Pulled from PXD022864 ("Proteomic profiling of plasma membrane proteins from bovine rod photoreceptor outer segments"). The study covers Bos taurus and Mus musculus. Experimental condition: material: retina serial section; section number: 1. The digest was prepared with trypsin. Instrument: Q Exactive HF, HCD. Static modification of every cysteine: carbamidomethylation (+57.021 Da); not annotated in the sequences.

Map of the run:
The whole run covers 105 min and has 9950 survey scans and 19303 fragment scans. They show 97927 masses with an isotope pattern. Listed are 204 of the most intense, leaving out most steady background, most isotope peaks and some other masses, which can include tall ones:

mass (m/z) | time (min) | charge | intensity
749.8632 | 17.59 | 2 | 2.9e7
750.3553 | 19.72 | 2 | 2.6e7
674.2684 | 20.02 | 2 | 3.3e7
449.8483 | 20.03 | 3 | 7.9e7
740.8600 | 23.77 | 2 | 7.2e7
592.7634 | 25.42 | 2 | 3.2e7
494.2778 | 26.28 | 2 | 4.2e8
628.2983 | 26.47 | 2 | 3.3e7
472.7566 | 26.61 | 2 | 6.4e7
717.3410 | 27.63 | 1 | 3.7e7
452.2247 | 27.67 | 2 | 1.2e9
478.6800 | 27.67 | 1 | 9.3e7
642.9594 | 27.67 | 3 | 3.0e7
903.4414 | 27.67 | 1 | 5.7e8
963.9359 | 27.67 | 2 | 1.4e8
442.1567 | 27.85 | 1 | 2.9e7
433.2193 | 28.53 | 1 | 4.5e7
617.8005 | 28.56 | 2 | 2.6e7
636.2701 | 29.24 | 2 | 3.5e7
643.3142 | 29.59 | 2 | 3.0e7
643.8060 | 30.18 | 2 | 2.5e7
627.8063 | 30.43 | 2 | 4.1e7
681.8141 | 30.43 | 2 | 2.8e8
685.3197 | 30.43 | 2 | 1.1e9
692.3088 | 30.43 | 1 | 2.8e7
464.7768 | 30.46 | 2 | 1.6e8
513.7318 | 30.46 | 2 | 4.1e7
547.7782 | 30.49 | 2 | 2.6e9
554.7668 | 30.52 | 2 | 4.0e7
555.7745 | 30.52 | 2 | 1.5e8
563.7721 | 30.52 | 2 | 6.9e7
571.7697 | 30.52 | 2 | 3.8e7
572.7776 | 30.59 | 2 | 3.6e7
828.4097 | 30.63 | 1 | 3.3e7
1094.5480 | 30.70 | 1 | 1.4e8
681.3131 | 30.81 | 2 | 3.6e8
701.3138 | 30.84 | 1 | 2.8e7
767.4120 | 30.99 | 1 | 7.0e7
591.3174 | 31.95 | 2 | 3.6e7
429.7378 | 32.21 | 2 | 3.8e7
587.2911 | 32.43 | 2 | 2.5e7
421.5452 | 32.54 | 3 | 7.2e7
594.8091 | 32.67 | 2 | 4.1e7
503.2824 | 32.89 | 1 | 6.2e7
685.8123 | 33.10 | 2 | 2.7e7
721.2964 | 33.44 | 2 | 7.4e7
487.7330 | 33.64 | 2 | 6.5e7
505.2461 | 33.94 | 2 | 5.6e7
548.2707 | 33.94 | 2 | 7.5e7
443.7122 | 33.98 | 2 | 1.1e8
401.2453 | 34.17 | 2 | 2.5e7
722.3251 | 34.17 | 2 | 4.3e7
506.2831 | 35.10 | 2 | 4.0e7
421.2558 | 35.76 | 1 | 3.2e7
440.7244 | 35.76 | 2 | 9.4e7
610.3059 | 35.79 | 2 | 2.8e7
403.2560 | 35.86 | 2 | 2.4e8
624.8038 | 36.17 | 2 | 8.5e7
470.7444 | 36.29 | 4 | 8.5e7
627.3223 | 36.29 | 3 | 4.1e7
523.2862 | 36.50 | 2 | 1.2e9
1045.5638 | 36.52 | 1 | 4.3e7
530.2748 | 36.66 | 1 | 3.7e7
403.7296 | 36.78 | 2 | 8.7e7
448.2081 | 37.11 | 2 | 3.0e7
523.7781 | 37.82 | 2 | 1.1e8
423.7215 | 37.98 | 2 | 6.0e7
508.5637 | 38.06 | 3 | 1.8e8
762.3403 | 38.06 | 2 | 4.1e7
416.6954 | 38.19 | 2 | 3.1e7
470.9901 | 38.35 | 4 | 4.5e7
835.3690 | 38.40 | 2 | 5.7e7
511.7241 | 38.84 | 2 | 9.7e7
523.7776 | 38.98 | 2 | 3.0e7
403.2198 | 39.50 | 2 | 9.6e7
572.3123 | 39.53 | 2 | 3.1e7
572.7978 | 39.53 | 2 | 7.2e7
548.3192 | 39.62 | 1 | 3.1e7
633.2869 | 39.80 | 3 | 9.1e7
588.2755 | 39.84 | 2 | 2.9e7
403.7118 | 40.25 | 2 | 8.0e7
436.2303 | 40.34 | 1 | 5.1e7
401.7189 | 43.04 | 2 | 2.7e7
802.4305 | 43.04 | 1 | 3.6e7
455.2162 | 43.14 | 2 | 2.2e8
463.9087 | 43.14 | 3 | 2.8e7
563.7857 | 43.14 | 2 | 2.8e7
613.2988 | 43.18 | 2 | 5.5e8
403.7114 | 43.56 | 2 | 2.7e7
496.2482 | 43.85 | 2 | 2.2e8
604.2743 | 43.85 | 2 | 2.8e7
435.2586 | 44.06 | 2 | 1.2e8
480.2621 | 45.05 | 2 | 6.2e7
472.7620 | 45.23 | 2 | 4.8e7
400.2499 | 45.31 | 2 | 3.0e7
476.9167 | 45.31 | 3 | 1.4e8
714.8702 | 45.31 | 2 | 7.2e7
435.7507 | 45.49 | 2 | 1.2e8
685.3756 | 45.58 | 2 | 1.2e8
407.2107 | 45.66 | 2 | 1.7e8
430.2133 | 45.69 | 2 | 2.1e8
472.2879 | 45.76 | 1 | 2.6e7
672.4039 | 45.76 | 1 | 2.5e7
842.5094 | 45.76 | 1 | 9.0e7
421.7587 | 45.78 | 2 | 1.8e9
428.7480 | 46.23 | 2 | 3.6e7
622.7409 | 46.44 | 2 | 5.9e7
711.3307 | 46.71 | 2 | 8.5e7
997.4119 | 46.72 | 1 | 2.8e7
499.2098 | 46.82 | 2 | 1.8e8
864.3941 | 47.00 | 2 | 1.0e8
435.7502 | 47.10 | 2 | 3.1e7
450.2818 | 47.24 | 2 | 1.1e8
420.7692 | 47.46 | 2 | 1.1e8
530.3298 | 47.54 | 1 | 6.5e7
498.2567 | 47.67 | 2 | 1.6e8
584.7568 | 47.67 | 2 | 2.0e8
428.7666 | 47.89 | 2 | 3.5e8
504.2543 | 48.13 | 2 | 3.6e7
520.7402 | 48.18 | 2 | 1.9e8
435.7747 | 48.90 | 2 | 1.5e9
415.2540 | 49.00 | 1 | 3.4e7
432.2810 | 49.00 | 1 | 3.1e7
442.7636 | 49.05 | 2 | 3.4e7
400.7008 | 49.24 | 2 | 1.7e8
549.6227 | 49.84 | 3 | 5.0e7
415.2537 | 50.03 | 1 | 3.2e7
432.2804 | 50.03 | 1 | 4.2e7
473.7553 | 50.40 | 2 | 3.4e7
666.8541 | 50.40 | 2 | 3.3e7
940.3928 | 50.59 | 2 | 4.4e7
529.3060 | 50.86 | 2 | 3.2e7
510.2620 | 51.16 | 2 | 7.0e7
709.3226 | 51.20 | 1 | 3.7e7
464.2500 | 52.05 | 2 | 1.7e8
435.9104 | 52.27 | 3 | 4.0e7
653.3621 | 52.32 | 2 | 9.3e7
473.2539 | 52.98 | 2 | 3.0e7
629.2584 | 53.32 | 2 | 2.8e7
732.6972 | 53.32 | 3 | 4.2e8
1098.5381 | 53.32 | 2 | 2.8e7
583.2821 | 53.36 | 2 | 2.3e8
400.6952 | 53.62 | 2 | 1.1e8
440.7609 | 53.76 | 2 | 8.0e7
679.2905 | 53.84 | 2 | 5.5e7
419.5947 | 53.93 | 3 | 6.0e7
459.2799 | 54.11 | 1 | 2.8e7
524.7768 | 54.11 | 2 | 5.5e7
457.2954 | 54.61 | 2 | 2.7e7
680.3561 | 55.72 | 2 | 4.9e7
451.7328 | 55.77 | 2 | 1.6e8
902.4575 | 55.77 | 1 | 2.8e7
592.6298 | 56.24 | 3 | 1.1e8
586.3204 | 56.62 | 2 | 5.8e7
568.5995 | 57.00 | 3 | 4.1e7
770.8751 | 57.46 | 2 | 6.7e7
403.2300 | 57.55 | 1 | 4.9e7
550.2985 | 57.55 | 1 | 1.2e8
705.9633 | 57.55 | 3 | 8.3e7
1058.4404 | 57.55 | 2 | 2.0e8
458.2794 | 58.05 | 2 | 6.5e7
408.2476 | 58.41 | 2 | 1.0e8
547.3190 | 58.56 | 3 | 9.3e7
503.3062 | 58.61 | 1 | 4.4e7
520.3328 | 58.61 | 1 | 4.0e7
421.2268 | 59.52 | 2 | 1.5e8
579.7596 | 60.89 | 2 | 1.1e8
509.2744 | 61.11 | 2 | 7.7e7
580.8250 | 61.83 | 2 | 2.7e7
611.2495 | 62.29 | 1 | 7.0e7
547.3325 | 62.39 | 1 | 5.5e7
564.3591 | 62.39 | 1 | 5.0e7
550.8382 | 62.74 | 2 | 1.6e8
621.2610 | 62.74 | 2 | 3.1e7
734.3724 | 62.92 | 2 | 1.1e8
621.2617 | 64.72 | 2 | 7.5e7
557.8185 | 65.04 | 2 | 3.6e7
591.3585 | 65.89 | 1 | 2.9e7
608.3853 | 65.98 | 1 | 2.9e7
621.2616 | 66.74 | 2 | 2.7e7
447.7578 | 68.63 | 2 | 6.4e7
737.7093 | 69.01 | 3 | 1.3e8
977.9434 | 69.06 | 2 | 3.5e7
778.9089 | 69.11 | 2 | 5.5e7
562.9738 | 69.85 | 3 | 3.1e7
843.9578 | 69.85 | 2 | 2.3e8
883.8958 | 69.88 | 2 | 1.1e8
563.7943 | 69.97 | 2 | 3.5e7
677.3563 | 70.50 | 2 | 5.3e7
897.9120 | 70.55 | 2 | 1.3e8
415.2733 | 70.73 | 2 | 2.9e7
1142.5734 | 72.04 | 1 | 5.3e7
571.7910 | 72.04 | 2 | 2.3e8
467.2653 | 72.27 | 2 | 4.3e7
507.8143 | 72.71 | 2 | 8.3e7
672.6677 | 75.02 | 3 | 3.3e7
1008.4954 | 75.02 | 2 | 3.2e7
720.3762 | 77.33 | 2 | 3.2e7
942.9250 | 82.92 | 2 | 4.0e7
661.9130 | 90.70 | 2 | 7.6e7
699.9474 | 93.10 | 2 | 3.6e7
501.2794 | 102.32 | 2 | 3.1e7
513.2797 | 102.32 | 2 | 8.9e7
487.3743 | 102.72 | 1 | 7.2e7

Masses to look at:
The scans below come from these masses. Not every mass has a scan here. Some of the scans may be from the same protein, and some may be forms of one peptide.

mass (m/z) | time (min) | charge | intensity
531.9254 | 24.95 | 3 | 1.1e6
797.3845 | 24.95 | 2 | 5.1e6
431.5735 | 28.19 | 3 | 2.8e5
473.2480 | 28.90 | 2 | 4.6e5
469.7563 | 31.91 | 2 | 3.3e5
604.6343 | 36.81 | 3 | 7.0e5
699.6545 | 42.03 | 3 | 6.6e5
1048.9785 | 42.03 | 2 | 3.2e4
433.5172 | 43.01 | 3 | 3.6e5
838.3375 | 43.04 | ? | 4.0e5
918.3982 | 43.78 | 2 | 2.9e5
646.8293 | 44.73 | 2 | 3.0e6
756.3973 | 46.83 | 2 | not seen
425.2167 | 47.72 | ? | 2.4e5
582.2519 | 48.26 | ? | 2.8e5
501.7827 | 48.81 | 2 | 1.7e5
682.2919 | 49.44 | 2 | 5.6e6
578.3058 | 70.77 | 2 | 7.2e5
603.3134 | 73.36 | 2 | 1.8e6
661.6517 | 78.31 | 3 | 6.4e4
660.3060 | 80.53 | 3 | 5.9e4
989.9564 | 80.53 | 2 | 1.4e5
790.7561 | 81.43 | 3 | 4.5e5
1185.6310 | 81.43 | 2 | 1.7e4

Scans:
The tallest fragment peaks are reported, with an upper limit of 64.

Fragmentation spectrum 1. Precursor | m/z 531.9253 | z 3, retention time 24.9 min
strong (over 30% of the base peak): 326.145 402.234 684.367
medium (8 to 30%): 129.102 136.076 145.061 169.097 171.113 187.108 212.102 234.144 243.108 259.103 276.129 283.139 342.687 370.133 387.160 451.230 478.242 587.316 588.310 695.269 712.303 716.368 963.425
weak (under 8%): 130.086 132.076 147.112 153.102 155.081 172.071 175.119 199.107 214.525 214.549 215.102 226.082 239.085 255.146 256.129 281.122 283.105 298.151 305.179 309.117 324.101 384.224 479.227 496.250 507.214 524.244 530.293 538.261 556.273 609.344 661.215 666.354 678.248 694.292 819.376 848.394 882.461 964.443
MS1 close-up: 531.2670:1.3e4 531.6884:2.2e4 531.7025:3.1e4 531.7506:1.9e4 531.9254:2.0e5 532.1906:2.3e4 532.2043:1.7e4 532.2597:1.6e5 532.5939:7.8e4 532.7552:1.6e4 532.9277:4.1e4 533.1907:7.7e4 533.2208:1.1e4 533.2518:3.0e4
Assignment: SGNQPGGNPTPGGAPASK
P(correct): 99%
Assignments:
147.112 → y1
234.144 → y2
305.179 → y3
402.234 → y4
530.293 → y6
587.316 → y7
684.367 → y8
342.687 → y8^2+
882.461 → y10
145.061 → b2
259.103 → b3
387.160 → b4
712.303 → b8
129.102 → y1-H2O
130.086 → y1-NH3
384.224 → y4-H2O
666.354 → y8-H2O
370.133 → b4-NH3
694.292 → b8-H2O
695.269 → b8-NH3
155.081 → PG internal
169.097 → AP internal
171.113 → PT-CO internal
172.071 → GN internal
199.107 → PT internal
212.102 → NP internal
243.108 → NQ internal
256.129 → TPG internal
283.139 → QPG internal
326.145 → PGGN internal
451.230 → PGGAPA internal
524.244 → PGGNPT internal

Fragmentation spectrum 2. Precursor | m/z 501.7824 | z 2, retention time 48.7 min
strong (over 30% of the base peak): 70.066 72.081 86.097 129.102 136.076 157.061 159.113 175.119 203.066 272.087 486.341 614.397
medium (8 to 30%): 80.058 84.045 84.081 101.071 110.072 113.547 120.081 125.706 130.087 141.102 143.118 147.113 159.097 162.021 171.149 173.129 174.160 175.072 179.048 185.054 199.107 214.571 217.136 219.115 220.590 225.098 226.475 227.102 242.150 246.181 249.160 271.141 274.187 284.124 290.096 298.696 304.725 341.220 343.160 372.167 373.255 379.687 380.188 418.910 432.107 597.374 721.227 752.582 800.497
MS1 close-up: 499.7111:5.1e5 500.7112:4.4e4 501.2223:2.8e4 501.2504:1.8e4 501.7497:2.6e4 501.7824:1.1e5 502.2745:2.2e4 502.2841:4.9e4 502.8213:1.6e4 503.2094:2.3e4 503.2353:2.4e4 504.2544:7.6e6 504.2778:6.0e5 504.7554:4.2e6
Assignment: SDSVQLVVR
P(correct): 99%
Assignments:
175.119 → y1
274.187 → y2
373.255 → y3
486.341 → y4
614.397 → y5
800.497 → y7
203.066 → b2
290.096 → b3
597.374 → y5-NH3
185.054 → b2-H2O
272.087 → b3-H2O
175.072 → a2
242.150 → QL internal
341.220 → VQL internal
72.081 → immonium V
84.045 → immonium Q-NH3
86.097 → immonium L/I
101.071 → immonium Q

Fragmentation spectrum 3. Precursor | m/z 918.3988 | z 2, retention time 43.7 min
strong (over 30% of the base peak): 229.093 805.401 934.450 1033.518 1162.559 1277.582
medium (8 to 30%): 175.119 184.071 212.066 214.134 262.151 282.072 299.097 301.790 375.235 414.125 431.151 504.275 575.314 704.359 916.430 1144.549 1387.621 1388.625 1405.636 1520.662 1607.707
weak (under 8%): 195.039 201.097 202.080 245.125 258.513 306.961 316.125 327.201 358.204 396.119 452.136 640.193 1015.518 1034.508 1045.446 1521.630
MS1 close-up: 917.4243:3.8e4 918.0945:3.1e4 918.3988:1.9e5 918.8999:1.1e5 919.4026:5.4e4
Assignment: NNSDQDEVETEAELSR
P(correct): 99%
Assignments:
175.119 → y1
262.151 → y2
375.235 → y3
504.275 → y4
575.314 → y5
704.359 → y6
805.401 → y7
934.450 → y8
1033.518 → y9
1162.559 → y10
1277.582 → y11
1405.636 → y12
1520.662 → y13
1607.707 → y14
229.093 → b2
316.125 → b3
431.151 → b4
245.125 → y2-NH3
358.204 → y3-NH3
916.430 → y8-H2O
1015.518 → y9-H2O
1144.549 → y10-H2O
1387.621 → y12-H2O
1388.625 → y12-NH3
212.066 → b2-NH3
299.097 → b3-NH3
414.125 → b4-NH3
201.097 → a2

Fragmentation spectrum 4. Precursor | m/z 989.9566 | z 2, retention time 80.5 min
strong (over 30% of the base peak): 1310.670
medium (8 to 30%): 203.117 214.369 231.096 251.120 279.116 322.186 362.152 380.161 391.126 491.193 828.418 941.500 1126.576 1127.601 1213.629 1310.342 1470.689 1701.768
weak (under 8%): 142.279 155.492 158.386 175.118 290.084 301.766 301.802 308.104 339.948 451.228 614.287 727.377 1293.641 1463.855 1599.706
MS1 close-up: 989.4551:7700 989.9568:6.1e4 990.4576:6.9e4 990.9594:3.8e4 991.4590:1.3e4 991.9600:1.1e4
Assignment: FMTECPSGQLTLYEFR
P(correct): 99%
Assignments:
175.118 → y1
322.186 → y2
451.228 → y3
614.287 → y4
727.377 → y5
828.418 → y6
941.500 → y7
1126.576 → y9
1213.629 → y10
1310.670 → y11
1470.689 → y12
1599.706 → y13
279.116 → b2
380.161 → b3
1293.641 → y11-NH3
362.152 → b3-H2O
491.193 → b4-H2O
251.120 → a2
231.096 → TE internal
391.126 → TEC internal

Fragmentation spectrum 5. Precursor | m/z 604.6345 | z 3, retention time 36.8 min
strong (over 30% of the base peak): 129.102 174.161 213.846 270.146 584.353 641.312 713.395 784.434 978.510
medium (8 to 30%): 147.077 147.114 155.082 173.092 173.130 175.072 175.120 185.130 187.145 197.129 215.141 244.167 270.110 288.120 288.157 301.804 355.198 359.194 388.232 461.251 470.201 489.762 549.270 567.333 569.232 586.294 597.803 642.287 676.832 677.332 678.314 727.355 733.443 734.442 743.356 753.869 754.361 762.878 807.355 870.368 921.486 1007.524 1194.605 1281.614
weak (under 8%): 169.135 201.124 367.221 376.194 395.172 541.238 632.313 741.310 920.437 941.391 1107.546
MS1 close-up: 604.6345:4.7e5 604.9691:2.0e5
Assignment: SSLATASSEGHAEPVVNR
P(correct): 99%
Assignments:
175.120 → y1
388.232 → y3
584.353 → y5
713.395 → y6
784.434 → y7
921.486 → y8
461.251 → y8^2+
978.510 → y9
489.762 → y9^2+
1107.546 → y10
1194.605 → y11
597.803 → y11^2+
1281.614 → y12
641.312 → y12^2+
676.832 → y13^2+
727.355 → y14^2+
762.878 → y15^2+
175.072 → b2
288.157 → b3
359.194 → b4
567.333 → y5-NH3
632.313 → y12-H2O^2+
753.869 → y15-H2O^2+
754.361 → y15-NH3^2+
270.146 → b3-H2O
147.077 → a2
155.082 → AT-H2O internal
169.135 → PV-CO internal
173.092 → AT internal
173.130 → SL-CO internal
185.130 → LA internal
197.129 → PV internal
201.124 → SL internal
677.332 → y13^2+ 13C

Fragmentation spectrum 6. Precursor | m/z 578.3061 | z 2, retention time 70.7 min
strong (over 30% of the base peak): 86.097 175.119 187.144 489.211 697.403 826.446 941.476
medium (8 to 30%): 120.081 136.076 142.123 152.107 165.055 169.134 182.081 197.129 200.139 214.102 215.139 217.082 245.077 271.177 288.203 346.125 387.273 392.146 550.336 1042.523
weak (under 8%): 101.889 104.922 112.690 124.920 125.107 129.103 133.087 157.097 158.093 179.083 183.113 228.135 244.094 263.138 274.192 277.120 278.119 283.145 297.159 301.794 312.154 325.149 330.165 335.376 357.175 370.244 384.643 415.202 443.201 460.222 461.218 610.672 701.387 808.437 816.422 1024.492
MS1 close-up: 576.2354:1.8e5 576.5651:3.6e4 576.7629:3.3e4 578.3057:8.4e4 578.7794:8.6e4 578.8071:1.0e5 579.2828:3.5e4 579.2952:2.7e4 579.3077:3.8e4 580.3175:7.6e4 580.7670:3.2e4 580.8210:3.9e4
Assignment: LTDEFYVLR
P(correct): 99%
Assignments:
175.119 → y1
288.203 → y2
387.273 → y3
550.336 → y4
697.403 → y5
826.446 → y6
941.476 → y7
1042.523 → y8
215.139 → b2
330.165 → b3
158.093 → y1-NH3
271.177 → y2-NH3
370.244 → y3-NH3
808.437 → y6-H2O
197.129 → b2-H2O
312.154 → b3-H2O
187.144 → a2
217.082 → TD internal
245.077 → DE internal
263.138 → YV internal
277.120 → EF internal
346.125 → TDE internal
392.146 → DEF internal
86.097 → immonium L/I
120.081 → immonium F
136.076 → immonium Y

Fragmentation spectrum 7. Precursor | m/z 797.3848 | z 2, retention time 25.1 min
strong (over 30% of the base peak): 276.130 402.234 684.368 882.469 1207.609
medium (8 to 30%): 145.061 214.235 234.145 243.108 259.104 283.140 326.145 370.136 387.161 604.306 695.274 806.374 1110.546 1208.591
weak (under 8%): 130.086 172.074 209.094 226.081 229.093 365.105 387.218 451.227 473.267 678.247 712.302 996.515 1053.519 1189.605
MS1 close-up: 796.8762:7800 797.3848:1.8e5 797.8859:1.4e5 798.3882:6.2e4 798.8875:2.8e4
Same neutral mass as scan 1, in a different charge state and at about the same time. The peaks in common include scan 1's b2, b3, b4, b8, y2, y4, y8 and y10.
Assignment: SGNQPGGNPTPGGAPASK
P(correct): 99%
Assignments:
234.145 → y2
402.234 → y4
473.267 → y5
684.368 → y8
882.469 → y10
996.515 → y11
1053.519 → y12
1110.546 → y13
1207.609 → y14
604.306 → y14^2+
145.061 → b2
259.104 → b3
387.161 → b4
712.302 → b8
130.086 → y1-NH3
1189.605 → y14-H2O
370.136 → b4-NH3
695.274 → b8-NH3
229.093 → GGN internal
243.108 → NQ internal
283.140 → QPG internal
326.145 → PGGN internal
451.227 → PGGAPA internal

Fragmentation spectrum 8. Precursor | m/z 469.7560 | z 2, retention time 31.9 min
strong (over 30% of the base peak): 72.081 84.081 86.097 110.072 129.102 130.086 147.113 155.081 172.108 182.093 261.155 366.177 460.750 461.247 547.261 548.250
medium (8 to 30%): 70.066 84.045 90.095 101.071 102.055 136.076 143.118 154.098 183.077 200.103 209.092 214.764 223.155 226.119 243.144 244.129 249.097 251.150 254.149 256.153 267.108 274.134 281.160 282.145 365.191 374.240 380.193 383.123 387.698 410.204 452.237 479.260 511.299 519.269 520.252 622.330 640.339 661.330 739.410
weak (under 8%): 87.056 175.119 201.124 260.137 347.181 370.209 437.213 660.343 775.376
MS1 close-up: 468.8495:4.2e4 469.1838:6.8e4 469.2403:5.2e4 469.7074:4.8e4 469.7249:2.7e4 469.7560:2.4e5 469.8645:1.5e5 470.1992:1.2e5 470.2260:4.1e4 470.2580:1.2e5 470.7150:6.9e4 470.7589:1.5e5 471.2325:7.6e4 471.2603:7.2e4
Assignment: QAVEHINK
P(correct): 99%
Assignments:
147.113 → y1
261.155 → y2
374.240 → y3
511.299 → y4
256.153 → y4^2+
640.339 → y5
739.410 → y6
370.209 → y6^2+
200.103 → b2
129.102 → y1-H2O
130.086 → y1-NH3
243.144 → y2-H2O
244.129 → y2-NH3
622.330 → y5-H2O
182.093 → b2-H2O
183.077 → b2-NH3
281.160 → b3-H2O
282.145 → b3-NH3
410.204 → b4-H2O
547.261 → b5-H2O
548.250 → b5-NH3
274.134 → b5-H2O^2+
660.343 → b6-H2O
661.330 → b6-NH3
775.376 → b7-NH3
387.698 → b7-H2O^2+
101.071 → a1
172.108 → a2
460.750 → precursor-H2O^2+
461.247 → precursor-NH3^2+
223.155 → HI-CO internal
249.097 → EH-H2O internal
251.150 → HI internal
267.108 → EH internal
365.191 → HIN internal
366.177 → VEH internal
380.193 → EHI internal
437.213 → AVEH internal
479.260 → VEHI internal
72.081 → immonium V
84.045 → immonium E-H2O
84.081 → immonium K-NH3
86.097 → immonium L/I
87.056 → immonium N
102.055 → immonium E
110.072 → immonium H

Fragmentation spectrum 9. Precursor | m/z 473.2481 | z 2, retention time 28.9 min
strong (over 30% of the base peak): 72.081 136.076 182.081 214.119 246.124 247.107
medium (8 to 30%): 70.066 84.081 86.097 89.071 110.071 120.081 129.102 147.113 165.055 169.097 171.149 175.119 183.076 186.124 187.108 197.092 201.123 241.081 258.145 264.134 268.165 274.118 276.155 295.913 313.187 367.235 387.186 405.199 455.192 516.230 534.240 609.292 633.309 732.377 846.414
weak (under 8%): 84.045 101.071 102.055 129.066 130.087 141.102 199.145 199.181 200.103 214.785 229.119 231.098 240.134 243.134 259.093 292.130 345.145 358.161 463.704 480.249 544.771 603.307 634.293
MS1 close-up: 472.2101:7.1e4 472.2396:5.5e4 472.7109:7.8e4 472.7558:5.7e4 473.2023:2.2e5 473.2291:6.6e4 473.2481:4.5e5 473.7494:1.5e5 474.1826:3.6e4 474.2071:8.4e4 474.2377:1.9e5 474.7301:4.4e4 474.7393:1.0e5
Assignment: VNVVEQ(+0.98)EK
P(correct): 99%
Assignments:
147.113 → y1
276.155 → y2
405.199 → y3
534.240 → y4
633.309 → y5
732.377 → y6
846.414 → y7
214.119 → b2
313.187 → b3
129.102 → y1-H2O
130.087 → y1-NH3
258.145 → y2-H2O
387.186 → y3-H2O
516.230 → y4-H2O
197.092 → b2-NH3
186.124 → a2
358.161 → VEQ(+0.98) internal
72.081 → immonium V
84.045 → immonium E-H2O
84.081 → immonium K-NH3
102.055 → immonium E

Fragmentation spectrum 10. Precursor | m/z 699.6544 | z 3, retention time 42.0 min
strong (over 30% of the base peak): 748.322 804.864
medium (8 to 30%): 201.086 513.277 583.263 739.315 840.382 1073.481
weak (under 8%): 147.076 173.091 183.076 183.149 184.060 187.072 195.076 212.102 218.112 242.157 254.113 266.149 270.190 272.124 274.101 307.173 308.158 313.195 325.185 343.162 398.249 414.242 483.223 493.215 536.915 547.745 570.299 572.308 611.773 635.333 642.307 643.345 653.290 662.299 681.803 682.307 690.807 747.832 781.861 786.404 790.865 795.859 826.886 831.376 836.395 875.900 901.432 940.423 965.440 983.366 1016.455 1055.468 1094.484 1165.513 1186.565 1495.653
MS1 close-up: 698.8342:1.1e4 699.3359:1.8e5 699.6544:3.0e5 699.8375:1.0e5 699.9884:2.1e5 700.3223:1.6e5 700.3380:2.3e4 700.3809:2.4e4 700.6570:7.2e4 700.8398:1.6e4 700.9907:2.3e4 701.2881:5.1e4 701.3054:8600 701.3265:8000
Assignment: RLQN(+0.98)GEHEEAGTGDLAAEAAG
P(correct): 98%
Assignments:
147.076 → y2
218.112 → y3
270.190 → b2
398.249 → b3
513.277 → b4
570.299 → b5
836.395 → b7
965.440 → b8
483.223 → b8^2+
1094.484 → b9
547.745 → b9^2+
1165.513 → b10
583.263 → b10^2+
611.773 → b11^2+
662.299 → b12^2+
690.807 → b13^2+
748.322 → b14^2+
804.864 → b15^2+
840.382 → b16^2+
875.900 → b17^2+
940.423 → b18^2+
682.307 → b6-NH3
653.290 → b12-H2O^2+
681.803 → b13-H2O^2+
739.315 → b14-H2O^2+
795.859 → b15-H2O^2+
831.376 → b16-H2O^2+
173.091 → EA-CO internal
183.076 → EA-H2O internal
187.072 → GE internal
201.086 → EA internal
254.113 → AAE-H2O internal
272.124 → AAE internal
274.101 → TGD internal
343.162 → AAEA internal

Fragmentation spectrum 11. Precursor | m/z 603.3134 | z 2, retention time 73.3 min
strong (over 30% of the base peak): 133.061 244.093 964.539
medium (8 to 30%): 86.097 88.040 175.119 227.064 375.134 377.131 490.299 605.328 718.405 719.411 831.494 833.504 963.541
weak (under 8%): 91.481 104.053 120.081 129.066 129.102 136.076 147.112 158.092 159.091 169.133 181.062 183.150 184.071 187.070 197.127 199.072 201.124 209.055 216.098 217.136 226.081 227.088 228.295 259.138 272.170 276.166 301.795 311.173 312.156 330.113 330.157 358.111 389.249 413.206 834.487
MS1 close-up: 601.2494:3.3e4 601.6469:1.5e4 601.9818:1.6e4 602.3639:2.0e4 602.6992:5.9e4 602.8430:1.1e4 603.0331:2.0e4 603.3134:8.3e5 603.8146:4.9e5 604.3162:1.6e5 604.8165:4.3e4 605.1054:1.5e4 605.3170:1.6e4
Assignment: DQMLLDTLTR
P(correct): 99%
Assignments:
175.119 → y1
276.166 → y2
389.249 → y3
490.299 → y4
605.328 → y5
718.405 → y6
831.494 → y7
244.093 → b2
375.134 → b3
158.092 → y1-NH3
259.138 → y2-NH3
226.081 → b2-H2O
227.064 → b2-NH3
358.111 → b3-NH3
88.040 → a1
216.098 → a2
86.097 → immonium L/I
104.053 → immonium M

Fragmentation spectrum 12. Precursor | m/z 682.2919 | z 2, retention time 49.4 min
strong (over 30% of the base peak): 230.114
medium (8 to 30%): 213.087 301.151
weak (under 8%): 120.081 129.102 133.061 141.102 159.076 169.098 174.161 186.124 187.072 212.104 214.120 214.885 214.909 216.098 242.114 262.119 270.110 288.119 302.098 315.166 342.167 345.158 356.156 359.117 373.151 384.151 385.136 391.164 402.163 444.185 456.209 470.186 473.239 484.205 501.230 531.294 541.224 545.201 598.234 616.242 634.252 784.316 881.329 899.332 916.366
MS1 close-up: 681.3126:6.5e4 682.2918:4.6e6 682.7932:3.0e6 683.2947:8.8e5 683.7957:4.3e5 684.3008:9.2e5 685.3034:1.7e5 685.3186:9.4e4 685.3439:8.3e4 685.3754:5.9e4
Assignment: DATNVGDEGGFAPN
P(correct): 99%
Assignments:
133.061 → y1
230.114 → y2
301.151 → y3
187.072 → b2
288.119 → b3
402.163 → b4
501.230 → b5
916.366 → b10
212.104 → y2-H2O
213.087 → y2-NH3
270.110 → b3-H2O
384.151 → b4-H2O
385.136 → b4-NH3
484.205 → b5-NH3
541.224 → b6-NH3
784.316 → b8-H2O
899.332 → b10-NH3
159.076 → a2
473.239 → a5
141.102 → AP-CO internal
169.098 → AP internal
186.124 → NV-CO internal
214.120 → NV internal
216.098 → TN internal
262.119 → GGF internal
302.098 → GDE internal
315.166 → TNV internal
391.164 → EGGF internal
120.081 → immonium F

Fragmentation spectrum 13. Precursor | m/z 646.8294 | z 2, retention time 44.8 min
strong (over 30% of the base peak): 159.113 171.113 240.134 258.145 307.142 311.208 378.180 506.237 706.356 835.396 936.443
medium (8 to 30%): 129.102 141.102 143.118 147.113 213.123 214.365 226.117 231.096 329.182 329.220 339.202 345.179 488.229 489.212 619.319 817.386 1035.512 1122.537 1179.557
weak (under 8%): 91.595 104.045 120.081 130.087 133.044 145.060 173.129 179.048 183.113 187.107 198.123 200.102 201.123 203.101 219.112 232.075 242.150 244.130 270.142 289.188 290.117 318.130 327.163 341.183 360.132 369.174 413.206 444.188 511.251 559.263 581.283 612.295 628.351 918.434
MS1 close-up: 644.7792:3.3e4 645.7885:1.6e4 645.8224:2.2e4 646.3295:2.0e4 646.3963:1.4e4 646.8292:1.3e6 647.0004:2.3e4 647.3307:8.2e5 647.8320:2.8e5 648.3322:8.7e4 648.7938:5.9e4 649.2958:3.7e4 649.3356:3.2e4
Assignment: IGSVTESIQACK
P(correct): 50%
Lower-ranked matches: IGSVTESLQACK (confidence 50%)
The sequence fits with Ile and with Leu.
Assignments (best match):
147.113 → y1
307.142 → y2
378.180 → y3
506.237 → y4
619.319 → y5
706.356 → y6
835.396 → y7
936.443 → y8
1035.512 → y9
1122.537 → y10
1179.557 → y11
171.113 → b2
258.145 → b3
129.102 → y1-H2O
130.087 → y1-NH3
290.117 → y2-NH3
488.229 → y4-H2O
489.212 → y4-NH3
817.386 → y7-H2O
918.434 → y8-H2O
581.283 → y11-H2O^2+
240.134 → b3-H2O
339.202 → b4-H2O
143.118 → a2
145.060 → GS internal
159.113 → SV-CO internal
173.129 → VT-CO internal
183.113 → VT-H2O internal
187.107 → SV internal
200.102 → QA internal
201.123 → VT internal
203.101 → TE-CO internal
226.117 → GSV-H2O internal
231.096 → TE internal
232.075 → AC internal
242.150 → IQ internal
244.130 → GSV internal
318.130 → TES internal
329.182 → SIQ internal
345.179 → GSVT internal
360.132 → QAC internal
133.044 → immonium C(cam)

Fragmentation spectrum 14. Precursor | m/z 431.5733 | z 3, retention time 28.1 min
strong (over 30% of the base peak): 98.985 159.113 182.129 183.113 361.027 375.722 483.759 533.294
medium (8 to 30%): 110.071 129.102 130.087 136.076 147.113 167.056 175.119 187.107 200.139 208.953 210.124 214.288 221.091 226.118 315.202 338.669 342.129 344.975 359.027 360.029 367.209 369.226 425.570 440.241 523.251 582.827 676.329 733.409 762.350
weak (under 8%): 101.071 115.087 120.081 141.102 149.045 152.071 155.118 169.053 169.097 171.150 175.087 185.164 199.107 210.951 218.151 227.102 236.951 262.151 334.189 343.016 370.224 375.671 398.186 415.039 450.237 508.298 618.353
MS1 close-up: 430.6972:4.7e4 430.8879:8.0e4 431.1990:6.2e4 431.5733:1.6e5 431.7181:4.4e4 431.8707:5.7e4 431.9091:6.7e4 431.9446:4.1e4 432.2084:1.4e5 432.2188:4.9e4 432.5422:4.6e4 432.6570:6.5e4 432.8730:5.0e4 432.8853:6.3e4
Assignment: QVVSEPQRPPR
P(correct): 99%
Assignments:
175.119 → y1
369.226 → y3
375.722 → y6^2+
440.241 → y7^2+
483.759 → y8^2+
533.294 → y9^2+
582.827 → y10^2+
508.298 → y4-NH3
733.409 → y6-NH3
367.209 → y6-NH3^2+
210.124 → b2-H2O
101.071 → a1
200.139 → a2
425.570 → precursor-H2O^3+

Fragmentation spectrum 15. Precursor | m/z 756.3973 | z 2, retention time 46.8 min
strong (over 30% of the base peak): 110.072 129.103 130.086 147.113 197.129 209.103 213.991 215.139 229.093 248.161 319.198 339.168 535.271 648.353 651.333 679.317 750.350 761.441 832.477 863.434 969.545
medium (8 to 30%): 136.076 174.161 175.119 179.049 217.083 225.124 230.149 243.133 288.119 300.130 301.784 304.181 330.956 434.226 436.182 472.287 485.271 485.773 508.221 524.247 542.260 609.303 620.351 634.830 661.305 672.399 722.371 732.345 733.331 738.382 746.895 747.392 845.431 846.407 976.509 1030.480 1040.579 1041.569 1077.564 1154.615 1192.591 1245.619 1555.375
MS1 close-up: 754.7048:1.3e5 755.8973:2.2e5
Assignment: no peptide assigned

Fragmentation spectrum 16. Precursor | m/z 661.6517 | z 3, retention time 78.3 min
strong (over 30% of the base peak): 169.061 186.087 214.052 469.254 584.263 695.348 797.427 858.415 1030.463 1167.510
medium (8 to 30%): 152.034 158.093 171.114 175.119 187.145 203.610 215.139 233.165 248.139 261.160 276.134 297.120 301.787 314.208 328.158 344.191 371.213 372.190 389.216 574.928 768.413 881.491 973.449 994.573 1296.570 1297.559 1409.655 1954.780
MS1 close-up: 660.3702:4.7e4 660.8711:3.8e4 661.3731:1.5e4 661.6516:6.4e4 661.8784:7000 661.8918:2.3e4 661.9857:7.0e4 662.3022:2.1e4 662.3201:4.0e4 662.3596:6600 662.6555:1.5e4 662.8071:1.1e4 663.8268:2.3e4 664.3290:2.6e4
Assignment: GQQFILEHGDYPEFFR
P(correct): 99%
Assignments:
175.119 → y1
469.254 → y3
695.348 → y5
858.415 → y6
973.449 → y7
1030.463 → y8
1167.510 → y9
584.263 → y9^2+
1296.570 → y10
1409.655 → y11
186.087 → b2
169.061 → b2-NH3
297.120 → b3-NH3
158.093 → a2
233.165 → FI-CO internal
248.139 → QF-CO internal
261.160 → FI internal
276.134 → QF internal
389.216 → QFI internal

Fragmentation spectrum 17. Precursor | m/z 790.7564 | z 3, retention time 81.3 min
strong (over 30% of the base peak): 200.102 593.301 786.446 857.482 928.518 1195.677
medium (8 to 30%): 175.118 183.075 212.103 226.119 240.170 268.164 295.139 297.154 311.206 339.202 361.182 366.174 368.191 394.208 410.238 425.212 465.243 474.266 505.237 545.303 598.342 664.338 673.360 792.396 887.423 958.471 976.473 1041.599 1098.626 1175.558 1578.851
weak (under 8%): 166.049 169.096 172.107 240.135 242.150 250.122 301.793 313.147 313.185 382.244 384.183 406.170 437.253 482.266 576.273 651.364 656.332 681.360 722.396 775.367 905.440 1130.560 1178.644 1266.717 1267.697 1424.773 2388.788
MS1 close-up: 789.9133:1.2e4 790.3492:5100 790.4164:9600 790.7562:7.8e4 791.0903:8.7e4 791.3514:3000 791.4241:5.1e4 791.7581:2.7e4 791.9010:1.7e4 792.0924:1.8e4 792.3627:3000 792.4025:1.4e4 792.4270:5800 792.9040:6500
Assignment: AQPAGPAAQPGGTAPGLAALQALGER
P(correct): 99%
Assignments:
175.118 → y1
361.182 → y3
474.266 → y4
545.303 → y5
673.360 → y6
786.446 → y7
857.482 → y8
928.518 → y9
1041.599 → y10
1098.626 → y11
1195.677 → y12
598.342 → y12^2+
1266.717 → y13
1424.773 → y15
1578.851 → y17
200.102 → b2
297.154 → b3
368.191 → b4
425.212 → b5
593.301 → b7
664.338 → b8
792.396 → b9
656.332 → y6-NH3
1178.644 → y12-NH3
183.075 → b2-NH3
505.237 → b6-NH3
576.273 → b7-NH3
775.367 → b9-NH3
172.107 → a2
169.096 → PA internal
212.103 → PGG internal
226.119 → QP internal
240.135 → PAA internal
242.150 → LQ internal
268.164 → PGL internal
313.147 → PGGT internal
313.185 → ALQ internal
339.202 → APGL internal
384.183 → PGGTA internal
394.208 → PAGPA internal
410.238 → PGLAA internal
465.243 → PAAQP internal

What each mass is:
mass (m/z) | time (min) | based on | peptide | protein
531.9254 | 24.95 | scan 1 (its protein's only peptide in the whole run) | SGNQPGGNPTPGGAPASK | Pde6a (rests on one peptide)
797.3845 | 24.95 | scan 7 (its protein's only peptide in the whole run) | SGNQPGGNPTPGGAPASK | Pde6a (rests on one peptide)
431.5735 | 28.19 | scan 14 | QVVSEPQRPPR | Tmem237
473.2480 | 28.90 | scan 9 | VNVVEQ(+0.98)EK | Eno1
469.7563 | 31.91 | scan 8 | QAVEHINK | Eno1
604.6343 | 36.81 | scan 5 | SSLATASSEGHAEPVVNR | Tmem237 (or a close relative)
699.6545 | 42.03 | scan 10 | RLQN(+0.98)GEHEEAGTGDLAAEAAG | Guca1a
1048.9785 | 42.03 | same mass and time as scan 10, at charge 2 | RLQN(+0.98)GEHEEAGTGDLAAEAAG | Guca1a
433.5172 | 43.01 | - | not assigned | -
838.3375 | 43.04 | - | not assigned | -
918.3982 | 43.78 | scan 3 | NNSDQDEVETEAELSR | Nxnl1
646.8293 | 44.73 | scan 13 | IGSVTESIQACK (I or L uncertain) | Eno1 (or a close relative)
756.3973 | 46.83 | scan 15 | not assigned | -
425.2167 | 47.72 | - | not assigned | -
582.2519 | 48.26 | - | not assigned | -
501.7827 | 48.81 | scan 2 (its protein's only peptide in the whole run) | SDSVQLVVR | Arr3 (rests on one peptide)
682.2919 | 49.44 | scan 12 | DATNVGDEGGFAPN | Eno1 (or a close relative)
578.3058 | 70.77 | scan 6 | LTDEFYVLR | Nxnl1
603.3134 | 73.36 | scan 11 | DQMLLDTLTR | Guca1a
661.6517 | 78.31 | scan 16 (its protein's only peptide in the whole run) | GQQFILEHGDYPEFFR | Crygn (rests on one peptide)
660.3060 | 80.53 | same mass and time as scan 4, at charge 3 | FMTECPSGQLTLYEFR | Guca1a
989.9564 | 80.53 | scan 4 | FMTECPSGQLTLYEFR | Guca1a
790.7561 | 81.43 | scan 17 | AQPAGPAAQPGGTAPGLAALQALGER | Bfsp1
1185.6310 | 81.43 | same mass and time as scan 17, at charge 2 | AQPAGPAAQPGGTAPGLAALQALGER | Bfsp1

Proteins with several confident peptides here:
- Scans 3 and 6: 2 peptides of Nucleoredoxin-like protein 1 (Nxnl1, Q8VC33). These scans cover residues 13-28 and 61-69 of its 217 residues.
- Scans 4, 10 and 11: 3 peptides of Guanylyl cyclase-activating protein 1 (Guca1a, P43081). These scans cover residues 25-40, 163-172 and 182-202 of its 202 residues.
- Scans 5 and 14: 2 peptides of Isoform 3 of Transmembrane protein 237 (Tmem237, Q3V0J1-3). These scans cover residues 5-15 and 42-59 of its 403 residues. 1 of the peptides could also come from a close relative.
- Scans 8, 9, 12 and 13: 4 peptides of Alpha-enolase (Eno1, P17182). These scans cover residues 64-71, 82-89, 203-216 and 347-358 of its 434 residues. 2 of the peptides could also come from a close relative.